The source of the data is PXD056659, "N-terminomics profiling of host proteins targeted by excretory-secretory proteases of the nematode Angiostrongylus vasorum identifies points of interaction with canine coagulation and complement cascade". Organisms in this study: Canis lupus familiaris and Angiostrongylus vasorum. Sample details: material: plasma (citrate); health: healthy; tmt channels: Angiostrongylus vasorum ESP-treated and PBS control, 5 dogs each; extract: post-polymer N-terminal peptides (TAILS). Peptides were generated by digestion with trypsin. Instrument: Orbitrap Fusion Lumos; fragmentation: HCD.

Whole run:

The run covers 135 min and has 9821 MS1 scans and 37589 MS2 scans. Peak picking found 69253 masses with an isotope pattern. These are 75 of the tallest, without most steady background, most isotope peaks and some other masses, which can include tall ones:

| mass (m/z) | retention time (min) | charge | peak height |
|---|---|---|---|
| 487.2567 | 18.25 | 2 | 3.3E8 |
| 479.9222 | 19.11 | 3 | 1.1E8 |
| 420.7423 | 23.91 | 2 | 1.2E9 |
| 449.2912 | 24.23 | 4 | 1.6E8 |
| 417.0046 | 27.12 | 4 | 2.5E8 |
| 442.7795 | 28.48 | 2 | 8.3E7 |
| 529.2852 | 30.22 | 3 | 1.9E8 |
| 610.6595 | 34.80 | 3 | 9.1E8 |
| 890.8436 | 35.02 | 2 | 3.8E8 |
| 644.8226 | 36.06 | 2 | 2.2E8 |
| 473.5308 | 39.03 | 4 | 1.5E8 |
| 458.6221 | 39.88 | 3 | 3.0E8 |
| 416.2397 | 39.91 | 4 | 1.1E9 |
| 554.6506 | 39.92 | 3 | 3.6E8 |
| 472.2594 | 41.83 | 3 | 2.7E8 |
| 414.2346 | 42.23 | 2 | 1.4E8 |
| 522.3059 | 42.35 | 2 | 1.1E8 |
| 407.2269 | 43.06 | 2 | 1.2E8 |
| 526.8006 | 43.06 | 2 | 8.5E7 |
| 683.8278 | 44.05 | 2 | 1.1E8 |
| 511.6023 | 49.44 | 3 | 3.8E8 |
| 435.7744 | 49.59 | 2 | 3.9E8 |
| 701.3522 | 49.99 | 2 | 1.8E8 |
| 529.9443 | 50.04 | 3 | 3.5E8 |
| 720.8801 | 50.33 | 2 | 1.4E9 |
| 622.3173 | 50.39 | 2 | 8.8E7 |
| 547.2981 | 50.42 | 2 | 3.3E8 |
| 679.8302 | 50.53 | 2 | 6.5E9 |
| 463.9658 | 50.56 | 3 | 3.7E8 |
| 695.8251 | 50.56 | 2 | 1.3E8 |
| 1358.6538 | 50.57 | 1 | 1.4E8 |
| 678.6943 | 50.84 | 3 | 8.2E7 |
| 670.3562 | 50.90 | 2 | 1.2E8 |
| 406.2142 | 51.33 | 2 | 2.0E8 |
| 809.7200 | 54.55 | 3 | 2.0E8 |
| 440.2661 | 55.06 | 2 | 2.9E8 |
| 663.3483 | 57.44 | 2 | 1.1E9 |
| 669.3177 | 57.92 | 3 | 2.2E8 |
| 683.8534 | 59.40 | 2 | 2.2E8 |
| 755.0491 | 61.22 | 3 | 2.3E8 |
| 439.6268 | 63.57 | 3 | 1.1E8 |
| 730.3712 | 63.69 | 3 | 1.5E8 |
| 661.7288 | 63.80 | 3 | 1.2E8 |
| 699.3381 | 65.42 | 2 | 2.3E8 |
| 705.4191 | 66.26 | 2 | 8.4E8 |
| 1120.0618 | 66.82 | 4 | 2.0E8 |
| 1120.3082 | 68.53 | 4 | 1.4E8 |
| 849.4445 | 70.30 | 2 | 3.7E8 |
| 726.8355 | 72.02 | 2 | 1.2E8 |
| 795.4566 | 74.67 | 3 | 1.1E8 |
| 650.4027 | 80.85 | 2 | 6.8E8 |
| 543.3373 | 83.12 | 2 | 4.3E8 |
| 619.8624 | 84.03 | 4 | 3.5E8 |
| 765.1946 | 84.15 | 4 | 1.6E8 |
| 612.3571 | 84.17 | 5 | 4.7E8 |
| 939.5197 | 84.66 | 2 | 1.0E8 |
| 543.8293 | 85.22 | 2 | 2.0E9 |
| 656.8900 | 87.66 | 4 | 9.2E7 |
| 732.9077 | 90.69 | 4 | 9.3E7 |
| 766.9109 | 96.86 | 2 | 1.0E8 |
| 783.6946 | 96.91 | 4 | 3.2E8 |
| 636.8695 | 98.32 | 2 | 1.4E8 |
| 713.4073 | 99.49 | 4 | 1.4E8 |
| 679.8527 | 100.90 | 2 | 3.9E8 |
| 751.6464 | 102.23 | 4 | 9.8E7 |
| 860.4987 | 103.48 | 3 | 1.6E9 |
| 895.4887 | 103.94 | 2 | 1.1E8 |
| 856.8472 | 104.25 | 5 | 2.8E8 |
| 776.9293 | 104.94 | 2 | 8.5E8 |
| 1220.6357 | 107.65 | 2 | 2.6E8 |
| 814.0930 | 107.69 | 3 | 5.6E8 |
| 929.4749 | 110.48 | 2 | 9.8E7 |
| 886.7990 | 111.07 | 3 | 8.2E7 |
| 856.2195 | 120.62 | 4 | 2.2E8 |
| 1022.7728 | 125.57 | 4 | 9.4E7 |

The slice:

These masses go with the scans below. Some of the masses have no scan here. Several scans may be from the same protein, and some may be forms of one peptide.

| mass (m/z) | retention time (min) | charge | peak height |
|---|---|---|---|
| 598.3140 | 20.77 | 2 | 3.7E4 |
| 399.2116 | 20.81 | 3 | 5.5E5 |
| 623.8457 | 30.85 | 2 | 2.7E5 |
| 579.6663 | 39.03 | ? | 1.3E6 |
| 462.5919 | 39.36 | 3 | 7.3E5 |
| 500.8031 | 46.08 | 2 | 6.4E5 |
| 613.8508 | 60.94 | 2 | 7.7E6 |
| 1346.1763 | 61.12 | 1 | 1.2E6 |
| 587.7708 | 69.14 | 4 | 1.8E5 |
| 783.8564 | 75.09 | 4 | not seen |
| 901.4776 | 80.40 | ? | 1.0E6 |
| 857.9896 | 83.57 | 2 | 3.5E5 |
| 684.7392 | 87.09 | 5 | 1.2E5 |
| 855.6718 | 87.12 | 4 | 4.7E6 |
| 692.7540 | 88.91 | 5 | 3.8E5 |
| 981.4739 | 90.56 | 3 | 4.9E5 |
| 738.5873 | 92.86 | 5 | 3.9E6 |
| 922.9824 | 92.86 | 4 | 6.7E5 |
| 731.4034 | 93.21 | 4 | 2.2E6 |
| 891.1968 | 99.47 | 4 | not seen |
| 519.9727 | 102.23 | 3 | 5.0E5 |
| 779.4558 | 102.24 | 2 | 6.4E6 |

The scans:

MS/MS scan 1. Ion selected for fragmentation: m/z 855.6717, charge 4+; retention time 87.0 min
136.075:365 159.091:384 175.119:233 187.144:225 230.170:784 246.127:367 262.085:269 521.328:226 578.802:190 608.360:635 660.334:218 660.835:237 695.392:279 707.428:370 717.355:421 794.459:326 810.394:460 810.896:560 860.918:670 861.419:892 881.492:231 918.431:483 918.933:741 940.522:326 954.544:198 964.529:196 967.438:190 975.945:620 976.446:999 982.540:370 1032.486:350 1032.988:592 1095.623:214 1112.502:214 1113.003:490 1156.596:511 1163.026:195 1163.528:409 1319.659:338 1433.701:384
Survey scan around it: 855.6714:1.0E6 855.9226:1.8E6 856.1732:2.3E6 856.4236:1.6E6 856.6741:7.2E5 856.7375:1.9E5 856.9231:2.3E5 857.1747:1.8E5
Assigned peaks: 175.119 is y1 | 940.522 is y5 | 1156.596 is y7 | 578.802 is y7²⁺ | 1319.659 is y8 | 660.334 is y8²⁺ | 1433.701 is y9 | 717.355 is y9²⁺ | 810.394 is y10²⁺ | 860.918 is y11²⁺ | 918.431 is y12²⁺ | 975.945 is y13²⁺ | 1032.486 is y14²⁺ | 1112.502 is y15²⁺ | 1163.026 is y16²⁺ | 707.428 is b4 | 794.459 is b5 | 881.492 is b6 | 982.540 is b7 | 1095.623 is b8 | 967.438 is y13-NH3²⁺ | 964.529 is b7-H2O | 954.544 is a7 | 262.085 is internal TC[Carbamidomethyl] | 521.328 is internal YK[TMT6plex] | 608.360 is internal SYK[TMT6plex] | 695.392 is internal SYK[TMT6plex]S | 136.075 is imm. Y | 159.091 is imm. W | 230.170 is intact tag | 660.835 is y8²⁺ iso1 | 810.896 is y10²⁺ iso1 | 861.419 is y11²⁺ iso1 | 918.933 is y12²⁺ iso1 | 976.446 is y13²⁺ iso1 | 1032.988 is y14²⁺ iso1 | 1113.003 is y15²⁺ iso1 | 1163.528 is y16²⁺ iso1
Suggested sequence: VSYK[TMT6plex]SSTLTC[Carbamidomethyl]LDDTWNYSEFC[Carbamidomethyl]TK[TMT6plex]R
ID confidence: 99%
Source protein: Complement component 4 binding protein alpha (LOC100855476, A0A8C0YYV5, Canis lupus)

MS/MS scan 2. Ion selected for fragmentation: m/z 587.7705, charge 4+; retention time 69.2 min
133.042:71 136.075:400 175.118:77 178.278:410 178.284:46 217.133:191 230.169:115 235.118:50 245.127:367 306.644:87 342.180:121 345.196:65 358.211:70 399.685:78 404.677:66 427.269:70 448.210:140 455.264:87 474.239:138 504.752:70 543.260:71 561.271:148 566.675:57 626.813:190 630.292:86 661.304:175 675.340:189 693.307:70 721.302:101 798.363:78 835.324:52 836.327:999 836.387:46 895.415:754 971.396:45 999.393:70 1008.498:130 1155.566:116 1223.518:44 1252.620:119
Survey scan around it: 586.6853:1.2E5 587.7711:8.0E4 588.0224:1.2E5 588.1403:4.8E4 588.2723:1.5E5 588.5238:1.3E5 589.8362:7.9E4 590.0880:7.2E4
Assigned peaks: 175.118 is y1 | 661.304 is y5 | 798.363 is y6 | 399.685 is y6²⁺ | 895.415 is y7 | 448.210 is y7²⁺ | 1008.498 is y8 | 504.752 is y8²⁺ | 1155.566 is y9 | 1252.620 is y10 | 626.813 is y10²⁺ | 675.340 is y11²⁺ | 543.260 is y13³⁺ | 345.196 is b1 | 474.239 is b2 | 561.271 is b3 | 721.302 is b4 | 836.327 is b5 | 999.393 is b6 | 693.307 is a4 | 971.396 is a6 | 217.133 is internal PF-CO | 235.118 is internal PH | 245.127 is internal PF | 342.180 is internal PPF | 358.211 is internal PFL | 455.264 is internal PPFL | 133.042 is imm. C(cam) | 136.075 is imm. Y | 230.169 is intact tag
Suggested sequence: [TMT6plex]-DESC[Carbamidomethyl]DYPPFLPHGYHER
ID confidence: 99%
Source protein: Complement component 4 binding protein alpha (LOC100855476, A0A8C0YYV5, Canis lupus)

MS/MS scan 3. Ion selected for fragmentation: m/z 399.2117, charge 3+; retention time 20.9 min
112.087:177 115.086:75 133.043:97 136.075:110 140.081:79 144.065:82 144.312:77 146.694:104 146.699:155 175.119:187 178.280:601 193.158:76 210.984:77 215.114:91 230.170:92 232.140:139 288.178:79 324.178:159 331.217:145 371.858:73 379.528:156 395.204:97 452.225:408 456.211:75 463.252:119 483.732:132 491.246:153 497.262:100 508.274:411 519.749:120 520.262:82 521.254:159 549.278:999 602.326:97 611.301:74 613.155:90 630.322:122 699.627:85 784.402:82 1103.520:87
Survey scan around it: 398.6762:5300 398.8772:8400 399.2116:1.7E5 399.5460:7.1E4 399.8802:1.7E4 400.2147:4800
Assigned peaks: 175.119 is y1 | 232.140 is y2 | 395.204 is y3 | 452.225 is y4 | 549.278 is y5 | 331.217 is b1 | 491.246 is b2 | 324.178 is b3²⁺ | 215.114 is y2-NH3 | 630.322 is b3-NH3 | 784.402 is b5-NH3 | 463.252 is a2 | 112.087 is imm. R-NH3 | 133.043 is imm. C(cam) | 136.075 is imm. Y | 230.170 is intact tag
Suggested sequence: [TMT6plex]-TC[Carbamidomethyl]RPGYGR
ID confidence: 99%
Source protein: Complement component 4 binding protein alpha (LOC100855476, A0A8C0YYV5, Canis lupus)

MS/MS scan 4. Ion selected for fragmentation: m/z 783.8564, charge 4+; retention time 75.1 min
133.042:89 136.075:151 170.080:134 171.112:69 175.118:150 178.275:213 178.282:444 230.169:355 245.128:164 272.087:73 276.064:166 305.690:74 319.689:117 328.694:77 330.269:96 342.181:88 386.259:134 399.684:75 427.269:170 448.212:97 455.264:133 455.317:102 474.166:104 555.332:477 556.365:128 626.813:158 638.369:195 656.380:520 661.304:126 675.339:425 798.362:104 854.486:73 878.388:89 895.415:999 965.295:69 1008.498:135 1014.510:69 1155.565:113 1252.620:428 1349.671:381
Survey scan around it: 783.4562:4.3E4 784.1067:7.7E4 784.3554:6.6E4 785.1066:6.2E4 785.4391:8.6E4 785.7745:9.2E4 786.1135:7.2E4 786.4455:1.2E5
Against scan 2, this peptide measures about 784.34 Da heavier. The peaks in common include scan 2's y6²⁺, y7, y7²⁺, y8, y9, y10, y10²⁺ and y11²⁺.
Assigned peaks: 175.118 is y1 | 661.304 is y5 | 798.362 is y6 | 399.684 is y6²⁺ | 895.415 is y7 | 448.212 is y7²⁺ | 1008.498 is y8 | 1155.565 is y9 | 1252.620 is y10 | 626.813 is y10²⁺ | 1349.671 is y11 | 675.339 is y11²⁺ | 555.332 is b2 | 656.380 is b3 | 328.694 is b3²⁺ | 854.486 is b5 | 1014.510 is b6 | 878.388 is y7-NH3 | 638.369 is b3-H2O | 319.689 is b3-H2O²⁺ | 245.128 is internal PF | 276.064 is internal C[Carbamidomethyl]D | 342.181 is internal PPF | 455.264 is internal PPFL | 474.166 is internal PTC[Carbamidomethyl]D | 133.042 is imm. C(cam) | 136.075 is imm. Y | 230.169 is intact tag
Suggested sequence: [TMT6plex]-PK[Succinyl]TPTC[Carbamidomethyl]DESC[Carbamidomethyl]DYPPFLPHGYHER
ID confidence: 90%
Source protein: Complement component 4 binding protein alpha (LOC100855476, A0A8C0YYV5, Canis lupus)

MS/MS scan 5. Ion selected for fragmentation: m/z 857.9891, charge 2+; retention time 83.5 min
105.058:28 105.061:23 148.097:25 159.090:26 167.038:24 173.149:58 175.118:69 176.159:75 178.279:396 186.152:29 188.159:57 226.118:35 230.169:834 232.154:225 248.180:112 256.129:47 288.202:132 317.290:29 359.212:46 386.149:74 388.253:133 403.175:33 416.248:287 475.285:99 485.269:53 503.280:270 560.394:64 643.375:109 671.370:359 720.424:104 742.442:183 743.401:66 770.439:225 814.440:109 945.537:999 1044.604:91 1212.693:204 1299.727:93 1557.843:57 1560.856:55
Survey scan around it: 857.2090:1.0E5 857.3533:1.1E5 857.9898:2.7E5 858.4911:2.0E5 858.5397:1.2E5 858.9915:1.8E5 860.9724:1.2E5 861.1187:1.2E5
Assigned peaks: 560.394 is y3 | 720.424 is y4 | 945.537 is y6 | 1044.604 is y7 | 1212.693 is y9 | 1299.727 is y10 | 416.248 is b1 | 503.280 is b2 | 671.370 is b4 | 770.439 is b5 | 485.269 is b2-H2O | 388.253 is a1 | 475.285 is a2 | 643.375 is a4 | 742.442 is a5 | 226.118 is internal PQ | 256.129 is internal SPA | 386.149 is internal PQC[Carbamidomethyl] | 743.401 is internal PQC[Carbamidomethyl]K[TMT6plex] | 814.440 is internal PQC[Carbamidomethyl]K[TMT6plex]A | 159.090 is imm. W | 230.169 is intact tag
Suggested sequence: [TMT6plex]-WSPAVPQC[Carbamidomethyl]K[TMT6plex]AL
ID confidence: 99%
Source protein: Complement component 4 binding protein alpha (LOC100855476, A0A8C0YYV5, Canis lupus)

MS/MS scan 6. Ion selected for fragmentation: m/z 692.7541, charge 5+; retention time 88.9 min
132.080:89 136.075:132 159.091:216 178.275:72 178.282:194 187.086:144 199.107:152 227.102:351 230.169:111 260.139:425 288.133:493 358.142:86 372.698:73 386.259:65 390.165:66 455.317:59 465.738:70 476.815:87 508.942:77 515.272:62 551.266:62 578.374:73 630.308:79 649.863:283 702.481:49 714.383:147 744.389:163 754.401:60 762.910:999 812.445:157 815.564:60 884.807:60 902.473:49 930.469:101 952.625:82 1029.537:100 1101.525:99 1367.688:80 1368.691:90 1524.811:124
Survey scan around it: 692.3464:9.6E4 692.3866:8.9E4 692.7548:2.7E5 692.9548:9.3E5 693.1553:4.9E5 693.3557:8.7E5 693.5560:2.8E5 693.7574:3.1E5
Assigned peaks: 702.481 is y4 | 815.564 is y5 | 952.625 is y6 | 476.815 is y6²⁺ | 649.863 is y9²⁺ | 714.383 is y10²⁺ | 1524.811 is y11 | 762.910 is y11²⁺ | 508.942 is y11³⁺ | 812.445 is y12²⁺ | 884.807 is y18³⁺ | 288.133 is b2 | 754.401 is y11-NH3²⁺ | 260.139 is a2 | 199.107 is internal PE-CO | 227.102 is internal PE | 358.142 is internal PEM | 390.165 is internal YPE | 455.317 is internal PK[TMT6plex] | 744.389 is internal PK[TMT6plex]C[Carbamidomethyl]E | 930.469 is internal PK[TMT6plex]C[Carbamidomethyl]EW | 1029.537 is internal PK[TMT6plex]C[Carbamidomethyl]EWV | 136.075 is imm. Y | 159.091 is imm. W | 230.169 is intact tag
Suggested sequence: TWYPEMPK[TMT6plex]C[Carbamidomethyl]EWVVPEGC[Carbamidomethyl]EHILK[TMT6plex]GR
ID confidence: 90%
Source protein: Complement component 4 binding protein alpha (LOC100855476, A0A8C0YYV5, Canis lupus)

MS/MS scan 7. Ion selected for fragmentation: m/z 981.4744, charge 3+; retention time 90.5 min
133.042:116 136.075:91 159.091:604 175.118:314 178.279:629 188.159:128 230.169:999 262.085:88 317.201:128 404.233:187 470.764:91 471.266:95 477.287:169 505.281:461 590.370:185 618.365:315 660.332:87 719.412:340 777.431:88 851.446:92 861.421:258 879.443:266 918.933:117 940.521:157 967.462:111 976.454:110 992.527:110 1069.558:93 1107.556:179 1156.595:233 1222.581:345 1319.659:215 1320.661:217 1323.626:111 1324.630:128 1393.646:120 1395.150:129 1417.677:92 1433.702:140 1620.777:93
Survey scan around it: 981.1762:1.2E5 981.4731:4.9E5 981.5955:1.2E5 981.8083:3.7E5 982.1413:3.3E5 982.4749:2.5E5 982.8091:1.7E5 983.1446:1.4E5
Relative to scan 1, the neutral mass is about 477.26 Da lighter. The peaks in common include that scan's y1, y5, y7, y8, y8²⁺ and y9. Moved by the same mass: scan 1's b5 to 317.201 (b1 here), b6 to 404.233 (b2 here), b7 to 505.281 (b3 here), b8 to 618.365 (b4 here).
Assigned peaks: 175.118 is y1 | 940.521 is y5 | 470.764 is y5²⁺ | 1069.558 is y6 | 1156.595 is y7 | 1319.659 is y8 | 660.332 is y8²⁺ | 1433.702 is y9 | 317.201 is b1 | 404.233 is b2 | 505.281 is b3 | 618.365 is b4 | 719.412 is b5 | 879.443 is b6 | 992.527 is b7 | 1107.556 is b8 | 1222.581 is b9 | 1323.626 is b10 | 477.287 is a3 | 590.370 is a4 | 851.446 is a6 | 262.085 is internal TC[Carbamidomethyl] | 133.042 is imm. C(cam) | 136.075 is imm. Y | 159.091 is imm. W | 230.169 is intact tag | 471.266 is y5²⁺ iso1 | 1320.661 is y8 iso1 | 1324.630 is b10 iso1
Suggested sequence: [TMT6plex]-SSTLTC[Carbamidomethyl]LDDTWNYSEFC[Carbamidomethyl]TK[TMT6plex]R
ID confidence: 99%
Source protein: Complement component 4 binding protein alpha (LOC100855476, A0A8C0YYV5, Canis lupus)

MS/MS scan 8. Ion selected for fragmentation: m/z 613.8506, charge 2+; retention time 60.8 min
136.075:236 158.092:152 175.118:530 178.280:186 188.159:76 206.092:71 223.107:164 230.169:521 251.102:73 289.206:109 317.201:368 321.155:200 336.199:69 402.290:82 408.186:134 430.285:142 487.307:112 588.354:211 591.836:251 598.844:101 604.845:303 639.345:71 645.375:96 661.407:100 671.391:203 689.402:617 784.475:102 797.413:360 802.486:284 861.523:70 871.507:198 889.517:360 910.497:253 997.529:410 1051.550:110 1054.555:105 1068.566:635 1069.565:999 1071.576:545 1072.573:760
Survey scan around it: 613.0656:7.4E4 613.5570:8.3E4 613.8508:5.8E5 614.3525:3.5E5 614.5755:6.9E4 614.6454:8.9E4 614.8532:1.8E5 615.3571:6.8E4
Assigned peaks: 175.118 is y1 | 639.345 is y5 | 797.413 is y7 | 910.497 is y8 | 317.201 is b1 | 430.285 is b2 | 487.307 is b3 | 588.354 is b4 | 689.402 is b5 | 802.486 is b6 | 889.517 is b7 | 158.092 is y1-NH3 | 321.155 is y2-NH3 | 408.186 is y3-NH3 | 671.391 is b5-H2O | 784.475 is b6-H2O | 871.507 is b7-H2O | 289.206 is a1 | 402.290 is a2 | 661.407 is a5 | 861.523 is a7 | 604.845 is parent-H2O²⁺ | 223.107 is internal SY-CO | 251.102 is internal SY | 136.075 is imm. Y | 230.169 is intact tag
Suggested sequence: [TMT6plex]-SIGTTLSYR
ID confidence: 99%
Source protein: Complement component 4 binding protein alpha (LOC100855476, A0A8C0YYV5, Canis lupus)

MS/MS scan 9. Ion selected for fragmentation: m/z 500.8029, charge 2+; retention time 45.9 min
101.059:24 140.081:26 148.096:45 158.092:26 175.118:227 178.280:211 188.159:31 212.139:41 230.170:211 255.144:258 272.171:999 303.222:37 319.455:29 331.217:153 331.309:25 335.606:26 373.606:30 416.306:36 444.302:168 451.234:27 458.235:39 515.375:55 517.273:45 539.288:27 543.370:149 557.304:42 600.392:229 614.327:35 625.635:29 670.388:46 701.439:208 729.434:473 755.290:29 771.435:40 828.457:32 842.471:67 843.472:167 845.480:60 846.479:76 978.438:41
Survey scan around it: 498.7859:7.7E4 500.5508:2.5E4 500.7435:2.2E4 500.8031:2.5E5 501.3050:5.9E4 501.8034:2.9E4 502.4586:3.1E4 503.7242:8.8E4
Assigned peaks: 175.118 is y1 | 272.171 is y2 | 458.235 is y4 | 557.304 is y5 | 670.388 is y6 | 331.217 is b1 | 444.302 is b2 | 543.370 is b3 | 600.392 is b4 | 729.434 is b5 | 158.092 is y1-NH3 | 255.144 is y2-NH3 | 539.288 is y5-H2O | 303.222 is a1 | 416.306 is a2 | 515.375 is a3 | 701.439 is a5 | 230.170 is intact tag
Suggested sequence: [TMT6plex]-TLVGEPR
ID confidence: 99%
Source protein: Complement component 4 binding protein alpha (LOC100855476, A0A8C0YYV5, Canis lupus)

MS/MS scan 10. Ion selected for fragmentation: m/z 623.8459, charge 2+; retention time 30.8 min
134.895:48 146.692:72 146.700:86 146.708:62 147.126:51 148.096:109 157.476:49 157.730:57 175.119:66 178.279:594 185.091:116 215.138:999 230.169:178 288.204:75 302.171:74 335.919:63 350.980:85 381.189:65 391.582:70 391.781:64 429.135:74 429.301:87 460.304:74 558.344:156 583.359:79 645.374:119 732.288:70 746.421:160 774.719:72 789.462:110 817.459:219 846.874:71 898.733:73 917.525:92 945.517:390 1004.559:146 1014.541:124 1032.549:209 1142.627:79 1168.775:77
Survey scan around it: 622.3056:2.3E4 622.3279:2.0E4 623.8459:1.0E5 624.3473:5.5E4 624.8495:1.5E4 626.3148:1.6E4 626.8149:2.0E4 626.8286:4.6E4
Assigned peaks: 215.138 is y2 | 302.171 is y3 | 429.301 is b2 | 558.344 is b3 | 645.374 is b4 | 746.421 is b5 | 817.459 is b6 | 945.517 is b7 | 1032.549 is b8 | 1014.541 is b8-H2O | 789.462 is a6 | 917.525 is a7 | 1004.559 is a8 | 185.091 is internal SP | 230.169 is intact tag
Suggested sequence: AK[TMT6plex]ESTAQSPV
ID confidence: 99%
Source protein: a variant or close relative of Complement component 4 binding protein alpha (LOC100855476, A0A8C0YYV5, Canis lupus)

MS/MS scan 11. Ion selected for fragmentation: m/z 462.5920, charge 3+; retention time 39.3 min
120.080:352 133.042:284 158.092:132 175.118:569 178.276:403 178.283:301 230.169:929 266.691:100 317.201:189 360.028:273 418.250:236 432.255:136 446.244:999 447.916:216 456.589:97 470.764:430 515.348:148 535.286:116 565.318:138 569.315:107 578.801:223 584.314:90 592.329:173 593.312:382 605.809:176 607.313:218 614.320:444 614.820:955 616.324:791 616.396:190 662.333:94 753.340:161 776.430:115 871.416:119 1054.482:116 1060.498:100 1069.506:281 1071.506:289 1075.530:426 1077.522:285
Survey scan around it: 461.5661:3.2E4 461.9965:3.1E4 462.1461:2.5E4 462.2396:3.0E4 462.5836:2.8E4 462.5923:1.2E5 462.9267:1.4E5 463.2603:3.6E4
Compared with scan 7, the neutral mass is about 1556.65 Da lighter. Recurring here: that scan's b1, y1 and y5²⁺.
Assigned peaks: 175.118 is y1 | 266.691 is y2²⁺ | 470.764 is y5²⁺ | 535.286 is y6²⁺ | 317.201 is b1 | 446.244 is b2 | 593.312 is b3 | 753.340 is b4 | 158.092 is y1-NH3 | 515.348 is y2-NH3 | 616.396 is y3-NH3 | 776.430 is y4-NH3 | 418.250 is a2 | 565.318 is a3 | 456.589 is parent-H2O³⁺ | 120.080 is imm. F | 133.042 is imm. C(cam) | 230.169 is intact tag
Suggested sequence: [TMT6plex]-SEFC[Carbamidomethyl]TK[TMT6plex]R
ID confidence: 99%
Source protein: Complement component 4 binding protein alpha (LOC100855476, A0A8C0YYV5, Canis lupus)

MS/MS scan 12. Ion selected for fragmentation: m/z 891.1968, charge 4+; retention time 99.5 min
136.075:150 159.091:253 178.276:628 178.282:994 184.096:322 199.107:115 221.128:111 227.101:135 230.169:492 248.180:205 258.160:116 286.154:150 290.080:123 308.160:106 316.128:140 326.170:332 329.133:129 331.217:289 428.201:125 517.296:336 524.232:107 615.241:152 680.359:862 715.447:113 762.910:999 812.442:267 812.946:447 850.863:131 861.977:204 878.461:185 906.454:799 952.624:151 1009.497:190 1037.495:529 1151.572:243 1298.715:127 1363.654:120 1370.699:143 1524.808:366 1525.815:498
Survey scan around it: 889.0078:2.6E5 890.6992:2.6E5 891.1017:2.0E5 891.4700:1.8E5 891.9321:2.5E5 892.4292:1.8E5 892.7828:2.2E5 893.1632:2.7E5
Assigned peaks: 952.624 is y6 | 1298.715 is y9 | 1524.808 is y11 | 762.910 is y11²⁺ | 812.442 is y12²⁺ | 861.977 is y13²⁺ | 331.217 is b1 | 517.296 is b2 | 680.359 is b3 | 906.454 is b5 | 1037.495 is b6 | 878.461 is a5 | 1009.497 is a6 | 199.107 is internal PE-CO | 227.101 is internal PE | 258.160 is internal WV-CO | 286.154 is internal WV | 290.080 is internal C[Carbamidomethyl]E | 316.128 is internal EW | 326.170 is internal PK[Succinyl] | 615.241 is internal PK[Succinyl]C[Carbamidomethyl]E | 136.075 is imm. Y | 159.091 is imm. W | 230.169 is intact tag | 812.946 is y12²⁺ iso1 | 1525.815 is y11 iso1
Suggested sequence: [TMT6plex]-TWYPEMPK[Succinyl]C[Carbamidomethyl]EWVVPEGC[Carbamidomethyl]EHILK[TMT6plex]GR picked at isotope +2
ID confidence: 40%
Source protein: Complement component 4 binding protein alpha (LOC100855476, A0A8C0YYV5, Canis lupus), if the peptide is right

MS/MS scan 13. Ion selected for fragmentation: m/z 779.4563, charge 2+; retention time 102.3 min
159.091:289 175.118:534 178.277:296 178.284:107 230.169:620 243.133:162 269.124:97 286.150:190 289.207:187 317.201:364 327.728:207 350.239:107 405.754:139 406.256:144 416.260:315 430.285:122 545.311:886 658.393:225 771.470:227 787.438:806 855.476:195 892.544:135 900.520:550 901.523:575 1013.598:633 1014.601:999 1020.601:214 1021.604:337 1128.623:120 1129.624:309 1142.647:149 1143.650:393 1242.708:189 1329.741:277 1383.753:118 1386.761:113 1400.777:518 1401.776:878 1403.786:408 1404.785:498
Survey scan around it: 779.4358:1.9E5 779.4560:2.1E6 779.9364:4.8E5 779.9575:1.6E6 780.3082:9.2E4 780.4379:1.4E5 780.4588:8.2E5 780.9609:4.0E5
Assigned peaks: 175.118 is y1 | 416.260 is y3 | 771.470 is y6 | 1128.623 is y9 | 317.201 is b1 | 430.285 is b2 | 545.311 is b3 | 658.393 is b4 | 787.438 is b5 | 900.520 is b6 | 1013.598 is b7 | 1142.647 is b8 | 286.150 is y2-NH3 | 289.207 is a1 | 230.169 is intact tag | 901.523 is b6 iso1
Suggested sequence: [TMT6plex]-SLDIELLELQR
ID confidence: 99%
Source protein: Complement component 4 binding protein alpha (LOC100855476, A0A8C0YYV5, Canis lupus)

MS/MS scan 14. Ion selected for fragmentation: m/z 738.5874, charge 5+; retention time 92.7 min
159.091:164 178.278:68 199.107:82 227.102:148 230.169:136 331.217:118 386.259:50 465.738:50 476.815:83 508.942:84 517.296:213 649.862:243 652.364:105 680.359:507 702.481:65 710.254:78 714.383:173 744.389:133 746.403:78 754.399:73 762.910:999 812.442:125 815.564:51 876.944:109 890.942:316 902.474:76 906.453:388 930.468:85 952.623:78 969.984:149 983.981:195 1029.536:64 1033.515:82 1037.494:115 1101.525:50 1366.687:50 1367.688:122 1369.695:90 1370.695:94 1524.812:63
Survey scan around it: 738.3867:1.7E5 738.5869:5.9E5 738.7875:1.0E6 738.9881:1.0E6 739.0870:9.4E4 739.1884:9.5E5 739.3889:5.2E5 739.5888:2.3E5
Compared with scan 6, the neutral mass is about 229.17 Da heavier. The peaks in common include that scan's y6, y6²⁺, y9²⁺, y10²⁺, y11, y11²⁺, y11³⁺ and y12²⁺. Moved by the same mass: that scan's b2 to 517.296.
Assigned peaks: 702.481 is y4 | 815.564 is y5 | 952.623 is y6 | 476.815 is y6²⁺ | 649.862 is y9²⁺ | 714.383 is y10²⁺ | 1524.812 is y11 | 762.910 is y11²⁺ | 508.942 is y11³⁺ | 812.442 is y12²⁺ | 331.217 is b1 | 517.296 is b2 | 680.359 is b3 | 906.453 is b5 | 1037.494 is b6 | 746.403 is b8²⁺ | 890.942 is b10²⁺ | 983.981 is b11²⁺ | 1033.515 is b12²⁺ | 754.399 is y11-NH3²⁺ | 652.364 is a3 | 199.107 is internal PE-CO | 227.102 is internal PE | 710.254 is internal PEGC[Carbamidomethyl]EH | 744.389 is internal PK[TMT6plex]C[Carbamidomethyl]E | 930.468 is internal PK[TMT6plex]C[Carbamidomethyl]EW | 1029.536 is internal PK[TMT6plex]C[Carbamidomethyl]EWV | 159.091 is imm. W | 230.169 is intact tag
Suggested sequence: [TMT6plex]-TWYPEMPK[TMT6plex]C[Carbamidomethyl]EWVVPEGC[Carbamidomethyl]EHILK[TMT6plex]GR
ID confidence: 99%
Source protein: Complement component 4 binding protein alpha (LOC100855476, A0A8C0YYV5, Canis lupus)

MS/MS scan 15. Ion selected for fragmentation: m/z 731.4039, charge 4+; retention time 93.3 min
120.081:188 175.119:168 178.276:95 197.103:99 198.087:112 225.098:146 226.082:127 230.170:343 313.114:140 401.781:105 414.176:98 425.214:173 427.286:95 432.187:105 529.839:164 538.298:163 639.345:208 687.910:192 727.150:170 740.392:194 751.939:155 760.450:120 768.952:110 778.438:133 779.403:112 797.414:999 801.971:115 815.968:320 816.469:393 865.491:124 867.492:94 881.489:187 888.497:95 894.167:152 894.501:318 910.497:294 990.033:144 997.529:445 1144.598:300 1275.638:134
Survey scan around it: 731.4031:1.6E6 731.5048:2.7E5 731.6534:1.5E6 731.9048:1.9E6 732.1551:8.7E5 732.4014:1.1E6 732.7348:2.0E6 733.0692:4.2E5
Relative to scan 8, the neutral mass is about 1695.90 Da heavier. The peaks in common include that scan's y1, y5, y7 and y8.
Assigned peaks: 175.119 is y1 | 425.214 is y3 | 538.298 is y4 | 639.345 is y5 | 740.392 is y6 | 797.414 is y7 | 910.497 is y8 | 997.529 is y9 | 1144.598 is y10 | 1275.638 is y11 | 778.438 is y16³⁺ | 894.167 is y19³⁺ | 760.450 is b9²⁺ | 779.403 is y7-H2O | 225.098 is b2-H2O | 226.082 is b2-NH3 | 313.114 is b3-NH3 | 687.910 is b8-NH3²⁺ | 751.939 is b9-NH3²⁺ | 815.968 is b10-NH3²⁺ | 881.489 is b11-NH3²⁺ | 727.150 is parent-NH3⁴⁺ | 120.081 is imm. F | 230.170 is intact tag | 816.469 is b10-NH3²⁺ iso1 | 894.501 is y19³⁺ iso1
Suggested sequence: QNSFLSK[TMT6plex]K[TMT6plex]QQMFSIGTTLSYR
ID confidence: 99%
Source protein: Complement component 4 binding protein alpha (LOC100855476, A0A8C0YYV5, Canis lupus)

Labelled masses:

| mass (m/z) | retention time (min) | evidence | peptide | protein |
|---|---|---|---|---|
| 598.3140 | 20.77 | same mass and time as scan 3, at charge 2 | [TMT6plex]-TC[Carbamidomethyl]RPGYGR | Complement component 4 binding protein alpha (A0A8C0YYV5) |
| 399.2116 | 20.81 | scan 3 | [TMT6plex]-TC[Carbamidomethyl]RPGYGR | Complement component 4 binding protein alpha (A0A8C0YYV5) |
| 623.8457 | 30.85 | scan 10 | AK[TMT6plex]ESTAQSPV | a variant or close relative of Complement component 4 binding protein alpha (A0A8C0YYV5) |
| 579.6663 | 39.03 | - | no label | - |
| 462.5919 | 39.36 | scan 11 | [TMT6plex]-SEFC[Carbamidomethyl]TK[TMT6plex]R | Complement component 4 binding protein alpha (A0A8C0YYV5) |
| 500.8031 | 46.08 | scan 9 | [TMT6plex]-TLVGEPR | Complement component 4 binding protein alpha (A0A8C0YYV5) |
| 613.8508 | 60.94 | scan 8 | [TMT6plex]-SIGTTLSYR | Complement component 4 binding protein alpha (A0A8C0YYV5) |
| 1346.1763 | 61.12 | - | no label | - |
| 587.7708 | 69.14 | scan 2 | [TMT6plex]-DESC[Carbamidomethyl]DYPPFLPHGYHER | Complement component 4 binding protein alpha (A0A8C0YYV5) |
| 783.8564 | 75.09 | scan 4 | [TMT6plex]-PK[Succinyl]TPTC[Carbamidomethyl]DESC[Carbamidomethyl]DYPPFLPHGYHER | Complement component 4 binding protein alpha (A0A8C0YYV5) |
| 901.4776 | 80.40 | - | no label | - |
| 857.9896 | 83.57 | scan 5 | [TMT6plex]-WSPAVPQC[Carbamidomethyl]K[TMT6plex]AL | Complement component 4 binding protein alpha (A0A8C0YYV5) |
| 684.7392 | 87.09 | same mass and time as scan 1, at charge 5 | VSYK[TMT6plex]SSTLTC[Carbamidomethyl]LDDTWNYSEFC[Carbamidomethyl]TK[TMT6plex]R | Complement component 4 binding protein alpha (A0A8C0YYV5) |
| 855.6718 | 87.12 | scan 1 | VSYK[TMT6plex]SSTLTC[Carbamidomethyl]LDDTWNYSEFC[Carbamidomethyl]TK[TMT6plex]R | Complement component 4 binding protein alpha (A0A8C0YYV5) |
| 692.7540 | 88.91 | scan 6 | TWYPEMPK[TMT6plex]C[Carbamidomethyl]EWVVPEGC[Carbamidomethyl]EHILK[TMT6plex]GR | Complement component 4 binding protein alpha (A0A8C0YYV5) |
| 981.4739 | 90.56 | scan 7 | [TMT6plex]-SSTLTC[Carbamidomethyl]LDDTWNYSEFC[Carbamidomethyl]TK[TMT6plex]R | Complement component 4 binding protein alpha (A0A8C0YYV5) |
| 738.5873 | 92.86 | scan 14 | [TMT6plex]-TWYPEMPK[TMT6plex]C[Carbamidomethyl]EWVVPEGC[Carbamidomethyl]EHILK[TMT6plex]GR | Complement component 4 binding protein alpha (A0A8C0YYV5) |
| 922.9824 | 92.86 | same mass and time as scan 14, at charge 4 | [TMT6plex]-TWYPEMPK[TMT6plex]C[Carbamidomethyl]EWVVPEGC[Carbamidomethyl]EHILK[TMT6plex]GR | Complement component 4 binding protein alpha (A0A8C0YYV5) |
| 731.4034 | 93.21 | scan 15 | QNSFLSK[TMT6plex]K[TMT6plex]QQMFSIGTTLSYR | Complement component 4 binding protein alpha (A0A8C0YYV5) |
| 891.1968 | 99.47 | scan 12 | [TMT6plex]-TWYPEMPK[Succinyl]C[Carbamidomethyl]EWVVPEGC[Carbamidomethyl]EHILK[TMT6plex]GR picked at isotope +2 (only a guess) | Complement component 4 binding protein alpha (A0A8C0YYV5), if the peptide is right |
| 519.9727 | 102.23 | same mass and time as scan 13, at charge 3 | [TMT6plex]-SLDIELLELQR | Complement component 4 binding protein alpha (A0A8C0YYV5) |
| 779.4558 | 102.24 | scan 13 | [TMT6plex]-SLDIELLELQR | Complement component 4 binding protein alpha (A0A8C0YYV5) |

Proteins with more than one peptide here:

- Scans 1, 2, 3, 4, 5, 6, 7, 8, 9, 10, 11, 13, 14 and 15: 13 peptides of Complement component 4 binding protein alpha (LOC100855476, A0A8C0YYV5, Canis lupus) or of its close relatives. Scan 12 may belong here too.